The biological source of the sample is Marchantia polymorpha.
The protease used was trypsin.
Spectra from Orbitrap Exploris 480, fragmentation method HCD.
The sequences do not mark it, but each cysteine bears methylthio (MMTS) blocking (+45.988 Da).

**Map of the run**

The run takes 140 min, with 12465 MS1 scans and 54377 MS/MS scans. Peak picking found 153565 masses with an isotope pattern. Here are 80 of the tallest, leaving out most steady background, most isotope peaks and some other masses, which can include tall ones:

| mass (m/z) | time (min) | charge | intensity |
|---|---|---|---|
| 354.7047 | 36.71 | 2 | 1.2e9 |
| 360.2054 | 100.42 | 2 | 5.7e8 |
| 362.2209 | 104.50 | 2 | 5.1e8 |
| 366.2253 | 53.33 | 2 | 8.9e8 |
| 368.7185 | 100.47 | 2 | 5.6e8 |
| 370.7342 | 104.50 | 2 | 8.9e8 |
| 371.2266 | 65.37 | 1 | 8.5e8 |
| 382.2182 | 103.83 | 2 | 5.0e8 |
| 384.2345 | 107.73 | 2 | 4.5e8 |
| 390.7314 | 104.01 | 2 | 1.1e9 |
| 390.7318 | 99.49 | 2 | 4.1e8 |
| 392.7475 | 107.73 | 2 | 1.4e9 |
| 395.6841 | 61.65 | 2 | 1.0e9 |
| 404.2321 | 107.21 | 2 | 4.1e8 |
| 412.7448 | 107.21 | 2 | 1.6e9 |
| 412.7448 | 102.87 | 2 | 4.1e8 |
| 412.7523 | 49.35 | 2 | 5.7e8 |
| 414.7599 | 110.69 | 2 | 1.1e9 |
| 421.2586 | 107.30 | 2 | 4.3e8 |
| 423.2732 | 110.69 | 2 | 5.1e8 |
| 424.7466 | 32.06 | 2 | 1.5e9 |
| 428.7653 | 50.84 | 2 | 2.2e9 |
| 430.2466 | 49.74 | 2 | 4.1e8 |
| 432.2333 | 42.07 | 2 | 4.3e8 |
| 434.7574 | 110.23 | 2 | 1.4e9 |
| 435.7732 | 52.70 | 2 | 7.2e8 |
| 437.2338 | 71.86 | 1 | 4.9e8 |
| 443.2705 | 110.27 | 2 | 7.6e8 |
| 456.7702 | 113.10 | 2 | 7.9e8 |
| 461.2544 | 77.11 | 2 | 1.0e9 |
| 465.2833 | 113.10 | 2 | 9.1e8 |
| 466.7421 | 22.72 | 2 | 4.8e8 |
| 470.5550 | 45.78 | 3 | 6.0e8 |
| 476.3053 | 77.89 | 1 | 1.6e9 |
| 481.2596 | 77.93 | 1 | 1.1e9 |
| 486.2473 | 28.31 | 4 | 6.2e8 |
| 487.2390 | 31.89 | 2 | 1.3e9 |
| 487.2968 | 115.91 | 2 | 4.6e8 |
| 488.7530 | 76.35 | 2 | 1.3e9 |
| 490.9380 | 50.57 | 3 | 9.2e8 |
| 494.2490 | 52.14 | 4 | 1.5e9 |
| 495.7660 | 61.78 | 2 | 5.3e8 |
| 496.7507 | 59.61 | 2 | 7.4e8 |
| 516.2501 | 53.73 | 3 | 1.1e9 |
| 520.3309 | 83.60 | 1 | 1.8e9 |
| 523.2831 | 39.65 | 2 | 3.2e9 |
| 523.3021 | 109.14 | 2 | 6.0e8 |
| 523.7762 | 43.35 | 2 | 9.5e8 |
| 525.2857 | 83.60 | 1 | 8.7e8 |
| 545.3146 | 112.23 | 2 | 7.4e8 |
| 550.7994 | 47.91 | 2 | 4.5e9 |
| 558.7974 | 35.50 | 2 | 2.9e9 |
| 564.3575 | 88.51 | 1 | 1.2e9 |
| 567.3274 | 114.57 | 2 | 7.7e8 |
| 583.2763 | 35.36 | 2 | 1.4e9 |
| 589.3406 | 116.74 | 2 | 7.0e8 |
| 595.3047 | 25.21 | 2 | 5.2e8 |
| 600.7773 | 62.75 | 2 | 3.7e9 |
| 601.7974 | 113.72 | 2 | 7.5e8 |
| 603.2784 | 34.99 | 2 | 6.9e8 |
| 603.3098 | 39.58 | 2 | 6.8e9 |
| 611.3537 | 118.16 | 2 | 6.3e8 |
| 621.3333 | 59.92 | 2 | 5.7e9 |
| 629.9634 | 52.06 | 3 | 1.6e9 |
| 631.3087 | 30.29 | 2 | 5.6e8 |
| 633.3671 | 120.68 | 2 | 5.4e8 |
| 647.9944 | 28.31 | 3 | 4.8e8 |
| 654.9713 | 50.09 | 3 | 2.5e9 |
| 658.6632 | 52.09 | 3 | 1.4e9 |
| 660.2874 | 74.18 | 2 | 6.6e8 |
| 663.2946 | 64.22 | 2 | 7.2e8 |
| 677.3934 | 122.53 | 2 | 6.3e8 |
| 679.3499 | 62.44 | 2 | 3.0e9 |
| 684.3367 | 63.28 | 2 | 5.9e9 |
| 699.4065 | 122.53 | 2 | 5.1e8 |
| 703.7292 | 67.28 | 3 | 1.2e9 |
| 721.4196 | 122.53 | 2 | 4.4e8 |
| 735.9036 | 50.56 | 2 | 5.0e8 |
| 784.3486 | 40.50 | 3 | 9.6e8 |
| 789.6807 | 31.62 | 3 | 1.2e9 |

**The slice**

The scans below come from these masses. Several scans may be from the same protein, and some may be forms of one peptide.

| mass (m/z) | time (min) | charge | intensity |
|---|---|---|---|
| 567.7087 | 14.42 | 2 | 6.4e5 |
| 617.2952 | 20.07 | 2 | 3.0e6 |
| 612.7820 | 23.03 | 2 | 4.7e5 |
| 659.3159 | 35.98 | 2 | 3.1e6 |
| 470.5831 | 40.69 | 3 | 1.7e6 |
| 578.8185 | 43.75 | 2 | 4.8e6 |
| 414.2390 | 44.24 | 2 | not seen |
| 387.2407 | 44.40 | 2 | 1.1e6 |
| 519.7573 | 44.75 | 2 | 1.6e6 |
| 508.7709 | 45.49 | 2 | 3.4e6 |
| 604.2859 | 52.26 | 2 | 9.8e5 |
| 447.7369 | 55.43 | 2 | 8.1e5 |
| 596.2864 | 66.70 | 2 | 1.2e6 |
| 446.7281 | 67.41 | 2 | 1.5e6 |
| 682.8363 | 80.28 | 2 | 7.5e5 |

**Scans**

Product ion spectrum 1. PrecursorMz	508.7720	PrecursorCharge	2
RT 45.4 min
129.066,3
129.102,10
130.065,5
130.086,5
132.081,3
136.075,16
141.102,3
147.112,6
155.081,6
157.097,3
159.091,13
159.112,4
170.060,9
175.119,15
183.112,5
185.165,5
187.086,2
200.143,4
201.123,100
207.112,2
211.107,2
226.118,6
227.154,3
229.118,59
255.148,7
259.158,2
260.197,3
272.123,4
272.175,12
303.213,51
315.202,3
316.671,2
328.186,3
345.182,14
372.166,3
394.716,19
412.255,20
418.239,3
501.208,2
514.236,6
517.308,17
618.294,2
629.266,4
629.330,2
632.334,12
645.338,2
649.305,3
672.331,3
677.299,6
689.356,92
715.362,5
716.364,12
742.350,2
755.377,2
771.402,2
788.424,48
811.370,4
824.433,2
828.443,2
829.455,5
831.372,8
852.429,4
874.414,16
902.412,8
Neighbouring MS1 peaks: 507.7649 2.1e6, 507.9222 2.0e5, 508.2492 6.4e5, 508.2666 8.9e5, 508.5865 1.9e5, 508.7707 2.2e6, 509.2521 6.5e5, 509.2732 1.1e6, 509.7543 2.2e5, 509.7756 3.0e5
Top candidate: DLVGDVDKR, probability 99%
Labelled peaks: y1 at 175.119; y2 at 303.213; y3 at 418.239; y4 at 517.308; y4++ at 259.158; y5 at 632.334; y5++ at 316.671; y6 at 689.356; y6++ at 345.182; y7 at 788.424; y7++ at 394.716; b2 at 229.118; b3 at 328.186; y6-NH3 at 672.331; y7-NH3 at 771.402; b2-H2O at 211.107; a2 at 201.123; VG-CO internal at 129.102; VG internal at 157.097; VGD internal at 272.123
Further peaks fit a co-eluting peptide: WLSSEPPAK, 2+, precursor 507.77. Ions: y1 at 147.112; y3 at 315.202; y4 at 412.255; y7 at 715.362; y8 at 828.443

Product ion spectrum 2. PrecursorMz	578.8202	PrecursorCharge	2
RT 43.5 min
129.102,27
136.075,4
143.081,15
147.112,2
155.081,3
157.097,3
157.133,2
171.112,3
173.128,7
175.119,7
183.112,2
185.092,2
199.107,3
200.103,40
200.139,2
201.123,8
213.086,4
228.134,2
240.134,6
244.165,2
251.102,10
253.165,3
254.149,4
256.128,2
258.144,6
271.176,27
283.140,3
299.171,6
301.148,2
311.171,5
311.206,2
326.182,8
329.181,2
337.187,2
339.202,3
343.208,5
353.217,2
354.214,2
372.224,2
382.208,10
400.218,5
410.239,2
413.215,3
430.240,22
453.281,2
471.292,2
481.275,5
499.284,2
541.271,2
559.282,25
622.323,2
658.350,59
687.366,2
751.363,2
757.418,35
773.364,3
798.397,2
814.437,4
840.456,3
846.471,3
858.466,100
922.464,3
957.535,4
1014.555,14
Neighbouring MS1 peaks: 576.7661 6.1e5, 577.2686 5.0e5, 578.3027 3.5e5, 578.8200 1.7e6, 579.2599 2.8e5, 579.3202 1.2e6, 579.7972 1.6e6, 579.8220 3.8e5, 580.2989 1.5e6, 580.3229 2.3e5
Top candidate: AAGVTVVESPAR, probability 99%
Labelled peaks: y1 at 175.119; y3 at 343.208; y4 at 430.240; y5 at 559.282; y6 at 658.350; y7 at 757.418; y8 at 858.466; y9 at 957.535; y10 at 1014.555; b2 at 143.081; b3 at 200.103; b4 at 299.171; b5 at 400.218; b6 at 499.284; y3-NH3 at 326.182; y4-NH3 at 413.215; y5-H2O at 541.271; y8-H2O at 840.456; b5-H2O at 382.208; b6-H2O at 481.275; a4 at 271.176; a5 at 372.224; a6 at 471.292; GV-CO internal at 129.102; GV internal at 157.097; VT-CO internal at 173.128; VT-H2O internal at 183.112; SP internal at 185.092; VT internal at 201.123; AGV internal at 228.134; GVT-H2O internal at 240.134; SPA internal at 256.128; GVT internal at 258.144; AGVT internal at 329.181

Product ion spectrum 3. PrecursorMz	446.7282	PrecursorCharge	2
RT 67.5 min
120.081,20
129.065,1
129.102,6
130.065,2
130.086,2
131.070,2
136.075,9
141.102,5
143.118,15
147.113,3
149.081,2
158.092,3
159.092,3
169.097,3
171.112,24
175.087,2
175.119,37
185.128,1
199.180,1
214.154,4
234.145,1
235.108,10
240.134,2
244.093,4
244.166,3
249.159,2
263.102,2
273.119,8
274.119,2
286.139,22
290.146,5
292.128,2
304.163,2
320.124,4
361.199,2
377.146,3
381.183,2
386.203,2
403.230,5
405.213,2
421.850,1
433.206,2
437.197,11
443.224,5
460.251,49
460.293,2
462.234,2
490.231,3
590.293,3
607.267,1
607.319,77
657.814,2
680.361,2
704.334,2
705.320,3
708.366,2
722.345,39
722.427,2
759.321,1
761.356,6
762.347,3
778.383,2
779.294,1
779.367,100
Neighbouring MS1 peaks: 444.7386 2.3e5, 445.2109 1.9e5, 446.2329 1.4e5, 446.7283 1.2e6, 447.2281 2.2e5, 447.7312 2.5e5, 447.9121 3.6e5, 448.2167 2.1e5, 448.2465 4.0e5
Top candidate: LGDFGLDR, probability 99%
Labelled peaks: y1 at 175.119; y2 at 290.146; y3 at 403.230; y4 at 460.251; y5 at 607.319; y5++ at 304.163; y6 at 722.345; y7 at 779.367; b2 at 171.112; b3 at 286.139; b4 at 433.206; b5 at 490.231; y1-NH3 at 158.092; y2-NH3 at 273.119; y3-NH3 at 386.203; y4-NH3 at 443.224; y5-NH3 at 590.293; y6-H2O at 704.334; y6-NH3 at 705.320; y7-H2O at 761.356; y7-NH3 at 762.347; y7-H2O++ at 381.183; a2 at 143.118; a4 at 405.213; a5 at 462.234; DF-CO internal at 235.108; DF internal at 263.102; GDF internal at 320.124; GDFG internal at 377.146; imm F at 120.081

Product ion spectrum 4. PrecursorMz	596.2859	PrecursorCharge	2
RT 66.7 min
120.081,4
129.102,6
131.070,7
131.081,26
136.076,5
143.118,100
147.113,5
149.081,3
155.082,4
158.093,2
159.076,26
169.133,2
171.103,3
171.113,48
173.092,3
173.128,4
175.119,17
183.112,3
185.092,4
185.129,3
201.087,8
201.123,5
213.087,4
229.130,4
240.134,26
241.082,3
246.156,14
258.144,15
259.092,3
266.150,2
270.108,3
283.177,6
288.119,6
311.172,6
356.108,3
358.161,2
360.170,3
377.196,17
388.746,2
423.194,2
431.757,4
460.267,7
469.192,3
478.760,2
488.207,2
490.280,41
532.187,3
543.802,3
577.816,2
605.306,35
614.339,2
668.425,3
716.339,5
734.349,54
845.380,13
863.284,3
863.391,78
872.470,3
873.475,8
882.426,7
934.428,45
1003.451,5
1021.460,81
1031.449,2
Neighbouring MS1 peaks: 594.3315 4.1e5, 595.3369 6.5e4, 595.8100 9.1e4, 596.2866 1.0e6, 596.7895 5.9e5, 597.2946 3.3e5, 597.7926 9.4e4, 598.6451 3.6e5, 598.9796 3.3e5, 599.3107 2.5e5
Top candidate: GLSAEEDLMAR, probability 99%
Labelled peaks: y1 at 175.119; y2 at 246.156; y3 at 377.196; y4 at 490.280; y5 at 605.306; y6 at 734.349; y7 at 863.391; y8 at 934.428; y9 at 1021.460; b2 at 171.113; b3 at 258.144; y1-NH3 at 158.093; y2-NH3 at 229.130; y3-NH3 at 360.170; y6-H2O at 716.339; y7-H2O at 845.380; y7-H2O++ at 423.194; y9-H2O at 1003.451; b3-H2O at 240.134; b4-H2O at 311.172; a2 at 143.118; SA-CO internal at 131.081; SA internal at 159.076; AE-CO internal at 173.092; LS-CO internal at 173.128; LS-H2O internal at 183.112; AE internal at 201.087; LS internal at 201.123; EE-H2O internal at 241.082; EE internal at 259.092; SAE-H2O internal at 270.108; SAE internal at 288.119; EDL internal at 358.161

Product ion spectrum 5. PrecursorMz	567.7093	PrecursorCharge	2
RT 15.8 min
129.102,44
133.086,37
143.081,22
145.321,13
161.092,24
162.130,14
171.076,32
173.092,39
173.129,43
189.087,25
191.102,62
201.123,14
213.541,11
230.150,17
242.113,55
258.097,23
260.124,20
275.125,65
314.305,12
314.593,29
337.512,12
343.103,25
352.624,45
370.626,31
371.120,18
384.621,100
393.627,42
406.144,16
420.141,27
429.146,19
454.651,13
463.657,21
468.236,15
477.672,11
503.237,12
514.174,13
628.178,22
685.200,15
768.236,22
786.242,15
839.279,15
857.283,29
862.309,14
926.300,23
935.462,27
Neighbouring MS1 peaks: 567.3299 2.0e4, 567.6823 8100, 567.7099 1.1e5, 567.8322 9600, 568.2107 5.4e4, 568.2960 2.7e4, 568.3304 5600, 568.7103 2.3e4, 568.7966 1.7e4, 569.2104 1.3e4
Top candidate: unknown

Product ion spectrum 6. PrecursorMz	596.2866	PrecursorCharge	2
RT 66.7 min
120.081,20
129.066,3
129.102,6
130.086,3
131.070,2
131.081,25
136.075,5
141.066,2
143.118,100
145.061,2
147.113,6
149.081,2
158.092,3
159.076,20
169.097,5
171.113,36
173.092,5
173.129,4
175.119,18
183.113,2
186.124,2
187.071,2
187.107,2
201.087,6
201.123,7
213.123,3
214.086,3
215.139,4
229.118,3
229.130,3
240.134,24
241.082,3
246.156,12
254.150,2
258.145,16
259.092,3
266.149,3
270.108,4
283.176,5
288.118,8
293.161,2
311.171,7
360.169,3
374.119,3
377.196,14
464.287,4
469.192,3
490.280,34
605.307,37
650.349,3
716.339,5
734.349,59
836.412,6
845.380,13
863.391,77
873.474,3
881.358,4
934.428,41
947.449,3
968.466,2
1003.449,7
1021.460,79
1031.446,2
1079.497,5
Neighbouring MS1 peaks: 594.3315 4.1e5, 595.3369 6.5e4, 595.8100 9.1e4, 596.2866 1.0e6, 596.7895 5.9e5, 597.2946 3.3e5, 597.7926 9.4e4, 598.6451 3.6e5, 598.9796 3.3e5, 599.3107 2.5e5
The same precursor as scan 4 and at about the same time. Recurring here: that scan's y2, y3, y4, y5, y6, y7, y8 and y9.
Top candidate: GLSAEEDLMAR, probability 99%
Labelled peaks: y1 at 175.119; y2 at 246.156; y3 at 377.196; y4 at 490.280; y5 at 605.307; y6 at 734.349; y7 at 863.391; y8 at 934.428; y9 at 1021.460; b2 at 171.113; b3 at 258.145; y1-NH3 at 158.092; y2-NH3 at 229.130; y3-NH3 at 360.169; y6-H2O at 716.339; y7-H2O at 845.380; y9-H2O at 1003.449; b3-H2O at 240.134; b4-H2O at 311.171; a2 at 143.118; SA-CO internal at 131.081; SA-H2O internal at 141.066; SA internal at 159.076; AE-CO internal at 173.092; LS-CO internal at 173.129; LS-H2O internal at 183.113; AE internal at 201.087; LS internal at 201.123; DL internal at 229.118; EE-H2O internal at 241.082; EE internal at 259.092; SAE-H2O internal at 270.108; SAE internal at 288.118; EED internal at 374.119

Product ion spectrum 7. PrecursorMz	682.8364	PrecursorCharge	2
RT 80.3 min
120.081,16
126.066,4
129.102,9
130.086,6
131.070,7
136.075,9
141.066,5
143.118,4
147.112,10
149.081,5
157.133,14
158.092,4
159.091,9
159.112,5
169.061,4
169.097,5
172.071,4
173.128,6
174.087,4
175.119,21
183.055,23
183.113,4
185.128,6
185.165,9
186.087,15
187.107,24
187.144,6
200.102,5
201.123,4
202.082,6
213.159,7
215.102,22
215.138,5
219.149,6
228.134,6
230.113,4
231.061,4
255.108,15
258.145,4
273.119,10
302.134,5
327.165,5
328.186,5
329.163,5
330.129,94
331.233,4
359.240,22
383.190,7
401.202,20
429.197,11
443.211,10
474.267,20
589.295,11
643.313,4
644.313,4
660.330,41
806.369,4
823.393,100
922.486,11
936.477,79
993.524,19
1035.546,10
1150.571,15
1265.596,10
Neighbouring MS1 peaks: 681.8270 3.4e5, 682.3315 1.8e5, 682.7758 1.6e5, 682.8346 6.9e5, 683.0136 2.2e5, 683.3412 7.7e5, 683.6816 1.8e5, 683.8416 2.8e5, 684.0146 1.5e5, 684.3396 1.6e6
Top candidate: VDDVLYADDLAR, probability 99%
Labelled peaks: y1 at 175.119; y3 at 359.240; y4 at 474.267; y5 at 589.295; y6 at 660.330; y7 at 823.393; y8 at 936.477; y9 at 1035.546; y10 at 1150.571; y11 at 1265.596; b2 at 215.102; b3 at 330.129; b4 at 429.197; y1-NH3 at 158.092; y7-NH3 at 806.369; a2 at 187.107; a3 at 302.134; a4 at 401.202; LA-CO internal at 157.133; LA internal at 185.128; VL-CO internal at 185.165; VL internal at 213.159; DD internal at 231.061; DVL internal at 328.186; DDVL internal at 443.211; imm Y at 136.075

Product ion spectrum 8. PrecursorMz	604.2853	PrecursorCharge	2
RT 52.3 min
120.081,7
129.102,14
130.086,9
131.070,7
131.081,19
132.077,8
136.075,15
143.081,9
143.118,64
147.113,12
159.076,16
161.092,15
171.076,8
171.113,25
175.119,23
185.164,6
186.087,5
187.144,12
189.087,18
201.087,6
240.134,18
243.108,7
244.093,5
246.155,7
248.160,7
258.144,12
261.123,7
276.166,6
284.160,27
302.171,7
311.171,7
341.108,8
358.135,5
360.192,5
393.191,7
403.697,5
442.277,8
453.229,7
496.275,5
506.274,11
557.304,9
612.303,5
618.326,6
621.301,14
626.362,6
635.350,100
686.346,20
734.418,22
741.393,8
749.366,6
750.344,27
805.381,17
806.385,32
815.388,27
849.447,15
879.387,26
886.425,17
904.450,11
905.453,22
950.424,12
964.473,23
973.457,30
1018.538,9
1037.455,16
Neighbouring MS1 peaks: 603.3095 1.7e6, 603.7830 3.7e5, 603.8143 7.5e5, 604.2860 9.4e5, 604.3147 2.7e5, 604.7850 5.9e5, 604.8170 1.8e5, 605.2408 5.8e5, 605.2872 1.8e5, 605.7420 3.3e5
Compared with scan 6, this peptide measures about 16.00 Da heavier. The peaks in common include that scan's b2, b3, y1 and y2. Shifted by that mass: that scan's y3 to 393.191, y4 to 506.274, y5 to 621.301, y6 to 750.344, y7 to 879.387.
Top candidate: GLSAEEDLM(ox)AR, probability 99%
Labelled peaks: y1 at 175.119; y2 at 246.155; y3 at 393.191; y4 at 506.274; y5 at 621.301; y6 at 750.344; y7 at 879.387; y8 at 950.424; y9 at 1037.455; b2 at 171.113; b3 at 258.144; y4-CH4SO at 442.277; y5-CH4SO at 557.304; y6-CH4SO at 686.346; y7-CH4SO at 815.388; y8-CH4SO at 886.425; y9-CH4SO at 973.457; b3-H2O at 240.134; b4-H2O at 311.171; a2 at 143.118
Further peaks fit a co-eluting peptide: STLVGHDTFTK, 2+, precursor 603.31. Ions: y1 at 147.113; b2 at 189.087; y2 at 248.160; b3 at 302.171; y4 at 496.275; y7 at 805.381; y8 at 904.450

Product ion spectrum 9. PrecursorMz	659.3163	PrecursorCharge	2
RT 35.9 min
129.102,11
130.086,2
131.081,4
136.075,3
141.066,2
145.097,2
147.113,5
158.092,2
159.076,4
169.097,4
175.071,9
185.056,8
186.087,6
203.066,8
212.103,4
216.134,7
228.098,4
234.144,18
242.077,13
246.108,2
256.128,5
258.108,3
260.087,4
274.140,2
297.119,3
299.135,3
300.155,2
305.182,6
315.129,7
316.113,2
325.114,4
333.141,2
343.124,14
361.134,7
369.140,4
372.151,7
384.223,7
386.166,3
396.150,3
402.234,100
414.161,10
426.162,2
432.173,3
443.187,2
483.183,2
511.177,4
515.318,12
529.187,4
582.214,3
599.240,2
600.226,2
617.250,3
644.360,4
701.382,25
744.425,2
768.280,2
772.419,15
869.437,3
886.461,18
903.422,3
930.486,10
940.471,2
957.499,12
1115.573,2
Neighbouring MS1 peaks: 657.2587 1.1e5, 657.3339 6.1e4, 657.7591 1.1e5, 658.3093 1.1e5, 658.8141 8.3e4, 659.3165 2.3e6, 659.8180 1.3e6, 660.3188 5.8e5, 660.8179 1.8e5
Top candidate: DSGTANAGEIPASK, probability 99%
Labelled peaks: y1 at 147.113; y2 at 234.144; y3 at 305.182; y4 at 402.234; y5 at 515.318; y6 at 644.360; y7 at 701.382; y8 at 772.419; y9 at 886.461; y10 at 957.499; y12 at 1115.573; b2 at 203.066; b3 at 260.087; b4 at 361.134; b5 at 432.173; b7 at 617.250; y1-H2O at 129.102; y1-NH3 at 130.086; y2-H2O at 216.134; y4-H2O at 384.223; y9-NH3 at 869.437; y10-NH3 at 940.471; b2-H2O at 185.056; b3-H2O at 242.077; b4-H2O at 343.124; b5-H2O at 414.161; b6-NH3 at 529.187; b7-H2O at 599.240; b7-NH3 at 600.226; a2 at 175.071; a4 at 333.141; GT-CO internal at 131.081; GT-H2O internal at 141.066; AN-CO internal at 158.092; GT internal at 159.076; PA internal at 169.097; AN internal at 186.087; SGT-H2O internal at 228.098; SGT internal at 246.108; PAS internal at 256.128; AGE internal at 258.108; GEI internal at 300.155; NAGE internal at 372.151

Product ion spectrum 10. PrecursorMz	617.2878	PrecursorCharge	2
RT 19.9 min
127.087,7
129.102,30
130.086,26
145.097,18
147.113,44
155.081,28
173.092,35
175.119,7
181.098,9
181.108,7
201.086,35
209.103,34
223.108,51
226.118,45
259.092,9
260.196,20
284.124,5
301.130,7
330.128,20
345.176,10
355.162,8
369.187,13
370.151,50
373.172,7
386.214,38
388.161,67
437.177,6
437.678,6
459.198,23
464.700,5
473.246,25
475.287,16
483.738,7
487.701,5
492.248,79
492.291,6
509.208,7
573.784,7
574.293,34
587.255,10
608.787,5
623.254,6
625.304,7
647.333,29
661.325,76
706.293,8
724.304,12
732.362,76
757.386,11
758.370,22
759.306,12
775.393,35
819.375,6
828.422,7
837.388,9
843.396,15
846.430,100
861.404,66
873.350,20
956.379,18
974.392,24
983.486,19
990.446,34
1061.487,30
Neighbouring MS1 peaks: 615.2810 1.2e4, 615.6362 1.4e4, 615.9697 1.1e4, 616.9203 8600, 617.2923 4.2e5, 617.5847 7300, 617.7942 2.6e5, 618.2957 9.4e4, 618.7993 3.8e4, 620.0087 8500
Top candidate: ATAEEASTSPGGR, probability 99%
Labelled peaks: y1 at 175.119; y4 at 386.214; y5 at 473.246; y6 at 574.293; y7 at 661.325; y8 at 732.362; y9 at 861.404; y10 at 990.446; y11 at 1061.487; b2 at 173.092; b4 at 373.172; y4-NH3 at 369.187; y9-H2O at 843.396; b2-H2O at 155.081; b3-H2O at 226.118; b4-H2O at 355.162; a2 at 145.097; a4 at 345.176; AEE internal at 330.128
Further peaks fit a co-eluting peptide: SYHAQGDNTLK, 2+, precursor 617.29. Ions: y1 at 147.113; y2 at 260.196; b3 at 388.161; b4 at 459.198; y4 at 475.287; b5 at 587.255; y6 at 647.333; b7 at 759.306; y7 at 775.393; y8 at 846.430; b8 at 873.350; b9 at 974.392; y9 at 983.486

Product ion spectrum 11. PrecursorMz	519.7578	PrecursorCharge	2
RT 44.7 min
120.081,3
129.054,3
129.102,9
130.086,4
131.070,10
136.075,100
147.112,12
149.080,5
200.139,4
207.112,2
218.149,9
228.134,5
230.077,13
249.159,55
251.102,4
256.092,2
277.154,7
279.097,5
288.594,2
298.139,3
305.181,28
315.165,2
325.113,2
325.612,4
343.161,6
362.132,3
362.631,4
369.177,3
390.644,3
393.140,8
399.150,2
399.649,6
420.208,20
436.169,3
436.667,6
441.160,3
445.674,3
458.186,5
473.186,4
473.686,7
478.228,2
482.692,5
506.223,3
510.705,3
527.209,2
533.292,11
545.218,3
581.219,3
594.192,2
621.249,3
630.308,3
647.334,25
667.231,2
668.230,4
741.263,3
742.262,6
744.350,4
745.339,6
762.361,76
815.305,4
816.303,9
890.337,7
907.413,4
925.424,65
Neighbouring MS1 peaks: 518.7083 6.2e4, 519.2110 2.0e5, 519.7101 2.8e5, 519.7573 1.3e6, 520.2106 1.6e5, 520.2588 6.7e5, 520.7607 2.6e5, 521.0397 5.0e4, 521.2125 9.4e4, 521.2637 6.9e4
Top candidate: IYDNLDSAK, probability 99%
Labelled peaks: y1 at 147.112; y2 at 218.149; y3 at 305.181; y4 at 420.208; y5 at 533.292; y6 at 647.334; y7 at 762.361; y8 at 925.424; b2 at 277.154; b4 at 506.223; y1-H2O at 129.102; y1-NH3 at 130.086; y2-H2O at 200.139; y6-NH3 at 630.308; y6-H2O++ at 315.165; y7-H2O at 744.350; y7-NH3 at 745.339; y8-H2O at 907.413; a2 at 249.159; a4 at 478.228; NL internal at 228.134; DN internal at 230.077; YD-CO internal at 251.102; YD internal at 279.097; DNL internal at 343.161; YDN internal at 393.140; DNLD internal at 458.186; imm Y at 136.075

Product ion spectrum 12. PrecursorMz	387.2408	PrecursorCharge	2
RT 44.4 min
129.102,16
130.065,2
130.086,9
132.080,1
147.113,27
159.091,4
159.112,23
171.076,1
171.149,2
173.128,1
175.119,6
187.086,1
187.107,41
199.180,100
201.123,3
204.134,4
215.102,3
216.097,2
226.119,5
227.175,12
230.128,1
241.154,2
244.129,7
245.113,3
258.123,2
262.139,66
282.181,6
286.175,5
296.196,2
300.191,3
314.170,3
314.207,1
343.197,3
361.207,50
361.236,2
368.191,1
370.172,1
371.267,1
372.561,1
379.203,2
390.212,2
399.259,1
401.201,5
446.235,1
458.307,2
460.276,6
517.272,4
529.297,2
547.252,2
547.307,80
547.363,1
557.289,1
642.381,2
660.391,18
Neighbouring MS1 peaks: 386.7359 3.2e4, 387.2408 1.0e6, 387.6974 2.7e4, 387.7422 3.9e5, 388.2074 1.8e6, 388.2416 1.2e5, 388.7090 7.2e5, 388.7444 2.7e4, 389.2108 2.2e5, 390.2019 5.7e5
Top candidate: LISVVDK, probability 99%
Labelled peaks: y1 at 147.113; y2 at 262.139; y3 at 361.207; y4 at 460.276; y5 at 547.307; y6 at 660.391; b2 at 227.175; b3 at 314.207; y1-H2O at 129.102; y1-NH3 at 130.086; y2-H2O at 244.129; y2-NH3 at 245.113; y3-H2O at 343.197; y5-H2O at 529.297; y6-H2O at 642.381; b3-H2O at 296.196; a2 at 199.180; SV-CO internal at 159.112; IS-CO internal at 173.128; SV internal at 187.107; IS internal at 201.123; VD internal at 215.102; ISV-H2O internal at 282.181; SVV internal at 286.175; ISV internal at 300.191; VVD internal at 314.170; ISVV internal at 399.259; SVVD internal at 401.201

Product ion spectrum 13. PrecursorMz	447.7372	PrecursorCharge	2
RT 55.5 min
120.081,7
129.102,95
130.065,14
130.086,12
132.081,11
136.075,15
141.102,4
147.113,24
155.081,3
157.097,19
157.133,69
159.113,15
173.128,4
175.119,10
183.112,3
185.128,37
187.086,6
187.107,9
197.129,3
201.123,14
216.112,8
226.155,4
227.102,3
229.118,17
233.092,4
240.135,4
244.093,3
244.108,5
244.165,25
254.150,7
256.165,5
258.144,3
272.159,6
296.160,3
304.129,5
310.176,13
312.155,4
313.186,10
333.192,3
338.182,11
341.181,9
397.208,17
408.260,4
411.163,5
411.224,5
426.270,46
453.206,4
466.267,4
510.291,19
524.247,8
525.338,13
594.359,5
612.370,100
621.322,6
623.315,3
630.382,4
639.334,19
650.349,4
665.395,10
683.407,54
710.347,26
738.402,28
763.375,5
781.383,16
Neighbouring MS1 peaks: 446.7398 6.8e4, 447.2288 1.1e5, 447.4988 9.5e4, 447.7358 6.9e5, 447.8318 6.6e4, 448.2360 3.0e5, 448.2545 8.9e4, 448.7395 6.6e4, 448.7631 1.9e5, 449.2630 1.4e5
Top candidate: LASVIS(ph)PK, probability 99%
Labelled peaks: y1 at 147.113; y2 at 244.165; y3 at 411.163; y4 at 524.247; y5 at 623.315; y6 at 710.347; y7 at 781.383; b2 at 185.128; b3 at 272.159; y1-H2O at 129.102; y1-NH3 at 130.086; y2-H2O at 226.155; y3-H3PO4 at 313.186; y4-H3PO4 at 426.270; y5-H3PO4 at 525.338; y6-H3PO4 at 612.370; y7-H3PO4 at 683.407; y7-H2O at 763.375; b3-H2O at 254.150; a2 at 157.133; SV-CO internal at 159.113; SV internal at 187.107; ASV-H2O internal at 240.135; ASV internal at 258.144

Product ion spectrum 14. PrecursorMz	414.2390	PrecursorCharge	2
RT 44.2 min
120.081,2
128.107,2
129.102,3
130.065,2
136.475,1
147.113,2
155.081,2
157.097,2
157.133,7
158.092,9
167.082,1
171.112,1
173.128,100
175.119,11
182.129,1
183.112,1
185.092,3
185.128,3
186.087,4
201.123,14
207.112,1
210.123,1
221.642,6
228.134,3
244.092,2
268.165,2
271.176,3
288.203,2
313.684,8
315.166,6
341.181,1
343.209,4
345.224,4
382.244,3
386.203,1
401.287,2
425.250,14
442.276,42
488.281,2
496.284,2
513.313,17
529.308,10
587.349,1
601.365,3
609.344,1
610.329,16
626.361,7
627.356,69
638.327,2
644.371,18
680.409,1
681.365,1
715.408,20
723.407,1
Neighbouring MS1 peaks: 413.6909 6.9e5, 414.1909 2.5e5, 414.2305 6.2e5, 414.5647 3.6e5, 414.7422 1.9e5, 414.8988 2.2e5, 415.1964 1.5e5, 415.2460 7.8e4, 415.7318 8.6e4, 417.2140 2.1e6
Top candidate: SLNAPGLR, probability 99%
Labelled peaks: y1 at 175.119; y2 at 288.203; y3 at 345.224; y4 at 442.276; y4++ at 221.642; y5 at 513.313; y6 at 627.356; b2 at 201.123; b3 at 315.166; b4 at 386.203; y1-NH3 at 158.092; y2-NH3 at 271.176; y4-NH3 at 425.250; y5-NH3 at 496.284; y6-NH3 at 610.329; y7-NH3 at 723.407; b2-H2O at 183.112; a2 at 173.128; PG internal at 155.081; GL internal at 171.112; NA internal at 186.087; LN internal at 228.134; PGL internal at 268.165

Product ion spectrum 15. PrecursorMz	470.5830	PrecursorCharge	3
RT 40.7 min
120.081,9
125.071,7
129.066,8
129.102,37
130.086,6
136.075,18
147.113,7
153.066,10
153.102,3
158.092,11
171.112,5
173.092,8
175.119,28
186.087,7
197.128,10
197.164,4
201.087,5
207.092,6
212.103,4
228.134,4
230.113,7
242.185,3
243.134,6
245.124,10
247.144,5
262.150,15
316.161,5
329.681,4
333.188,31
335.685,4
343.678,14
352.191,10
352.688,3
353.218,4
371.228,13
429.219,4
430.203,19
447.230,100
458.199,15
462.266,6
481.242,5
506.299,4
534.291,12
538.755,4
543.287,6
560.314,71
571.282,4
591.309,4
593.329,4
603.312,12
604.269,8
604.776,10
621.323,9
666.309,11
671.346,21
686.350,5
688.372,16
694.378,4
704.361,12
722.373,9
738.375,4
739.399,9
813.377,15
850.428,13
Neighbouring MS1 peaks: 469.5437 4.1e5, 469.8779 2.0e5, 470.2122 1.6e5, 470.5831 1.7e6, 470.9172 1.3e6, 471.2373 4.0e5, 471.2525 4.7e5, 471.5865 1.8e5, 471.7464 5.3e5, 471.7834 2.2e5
Top candidate: KIEYSTQLNASR, probability 99%
Labelled peaks: y1 at 175.119; y2 at 262.150; y3 at 333.188; y4 at 447.230; y5 at 560.314; y6 at 688.372; b2 at 242.185; b3 at 371.228; b4 at 534.291; b5 at 621.323; b6 at 722.373; b7 at 850.428; y1-NH3 at 158.092; y2-NH3 at 245.124; y3-NH3 at 316.161; y4-H2O at 429.219; y4-NH3 at 430.203; y5-NH3 at 543.287; y6-NH3 at 671.346; y6-H2O++ at 335.685; b3-H2O at 353.218; b5-H2O at 603.312; b6-H2O at 704.361; a4 at 506.299; a5 at 593.329; a6 at 694.378; NA internal at 186.087; TQ-H2O internal at 212.103; LN internal at 228.134; TQ internal at 230.113; IE internal at 243.134; imm Y at 136.075

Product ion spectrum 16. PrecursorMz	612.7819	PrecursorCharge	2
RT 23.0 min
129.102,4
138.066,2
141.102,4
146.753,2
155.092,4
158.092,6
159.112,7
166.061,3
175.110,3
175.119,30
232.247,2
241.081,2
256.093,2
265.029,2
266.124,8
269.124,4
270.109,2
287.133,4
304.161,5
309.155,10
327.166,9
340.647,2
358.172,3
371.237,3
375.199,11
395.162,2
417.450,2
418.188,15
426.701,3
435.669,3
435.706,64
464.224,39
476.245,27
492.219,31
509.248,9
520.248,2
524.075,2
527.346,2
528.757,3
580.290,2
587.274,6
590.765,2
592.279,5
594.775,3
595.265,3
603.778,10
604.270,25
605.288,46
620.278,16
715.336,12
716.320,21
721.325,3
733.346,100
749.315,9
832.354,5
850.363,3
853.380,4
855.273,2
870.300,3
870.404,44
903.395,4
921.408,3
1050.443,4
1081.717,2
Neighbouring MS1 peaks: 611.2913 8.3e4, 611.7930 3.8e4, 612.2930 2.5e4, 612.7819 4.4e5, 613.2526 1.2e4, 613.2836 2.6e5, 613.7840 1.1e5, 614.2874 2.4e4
Top candidate: (pyro)-QGSVHQETAER, probability 99%
Labelled peaks: y1 at 175.119; y2 at 304.161; y3 at 375.199; y4 at 476.245; y5 at 605.288; y6 at 733.346; y7 at 870.404; y7++ at 435.706; y9++ at 528.757; b3 at 256.093; b5 at 492.219; b6 at 620.278; b7 at 749.315; b8 at 850.363; b9 at 921.408; b10 at 1050.443; y1-NH3 at 158.092; y2-NH3 at 287.133; y3-NH3 at 358.172; y5-H2O at 587.274; y6-H2O at 715.336; y6-NH3 at 716.320; y7-NH3 at 853.380; y7-H2O++ at 426.701; y9-NH3++ at 520.248; b8-H2O at 832.354; b9-H2O at 903.395; a5 at 464.224; a6 at 592.279; a7 at 721.325; p-H2O++ at 603.778; p-NH3++ at 604.270; HQ internal at 266.124

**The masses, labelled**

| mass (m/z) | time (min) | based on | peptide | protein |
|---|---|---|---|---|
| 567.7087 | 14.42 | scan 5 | unknown | - |
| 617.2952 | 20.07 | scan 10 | ATAEEASTSPGGR | UDENN domain-containing protein (A0A176WPT7) |
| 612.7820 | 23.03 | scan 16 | (pyro)-QGSVHQETAER | UDENN domain-containing protein (A0A176WPT7) |
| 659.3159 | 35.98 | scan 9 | DSGTANAGEIPASK | UDENN domain-containing protein (A0A176WPT7) |
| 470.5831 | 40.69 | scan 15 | KIEYSTQLNASR | V-type proton ATPase subunit E (A0A176VF51) |
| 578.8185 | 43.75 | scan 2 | AAGVTVVESPAR | Succinate--CoA ligase [ADP-forming] subunit alpha, mitochondrial (A0A176W4L5) |
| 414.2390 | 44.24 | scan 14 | SLNAPGLR | PRONE domain-containing protein (A0A176WSJ4) |
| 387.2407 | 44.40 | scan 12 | LISVVDK | Protein kinase domain-containing protein (A0A176W392) |
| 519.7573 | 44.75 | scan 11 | IYDNLDSAK | 40S ribosomal protein S24 (A0A176VGK8) |
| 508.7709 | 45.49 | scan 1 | DLVGDVDKR | PRONE domain-containing protein (A0A176WSJ4) |
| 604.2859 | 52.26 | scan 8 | GLSAEEDLM(ox)AR | PRONE domain-containing protein (A0A176WSJ4) |
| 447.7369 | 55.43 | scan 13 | LASVIS(ph)PK | UDENN domain-containing protein (A0A176WPT7) |
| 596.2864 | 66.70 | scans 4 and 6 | GLSAEEDLMAR | PRONE domain-containing protein (A0A176WSJ4) |
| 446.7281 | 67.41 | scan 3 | LGDFGLDR | a variant or close relative of Protein kinase domain-containing protein (A0A176W392) |
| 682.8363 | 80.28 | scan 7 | VDDVLYADDLAR | PRONE domain-containing protein (A0A176WSJ4) |

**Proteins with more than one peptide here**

- Scans 1, 4, 6, 7, 8 and 14: 4 peptides of PRONE domain-containing protein (AXG93_2841s1150, A0A176WSJ4). These scans cover residues 4-14, 424-432, 492-503 and 525-532 of its 626 residues.
- Scans 3 and 12: 2 peptides of Protein kinase domain-containing protein (AXG93_3857s1070, A0A176W392) or of its close relatives.
- Scans 9, 10, 13 and 16: 4 peptides of UDENN domain-containing protein (AXG93_763s1430, A0A176WPT7). These scans cover residues 209-232, 256-263 and 268-281 of its 932 residues.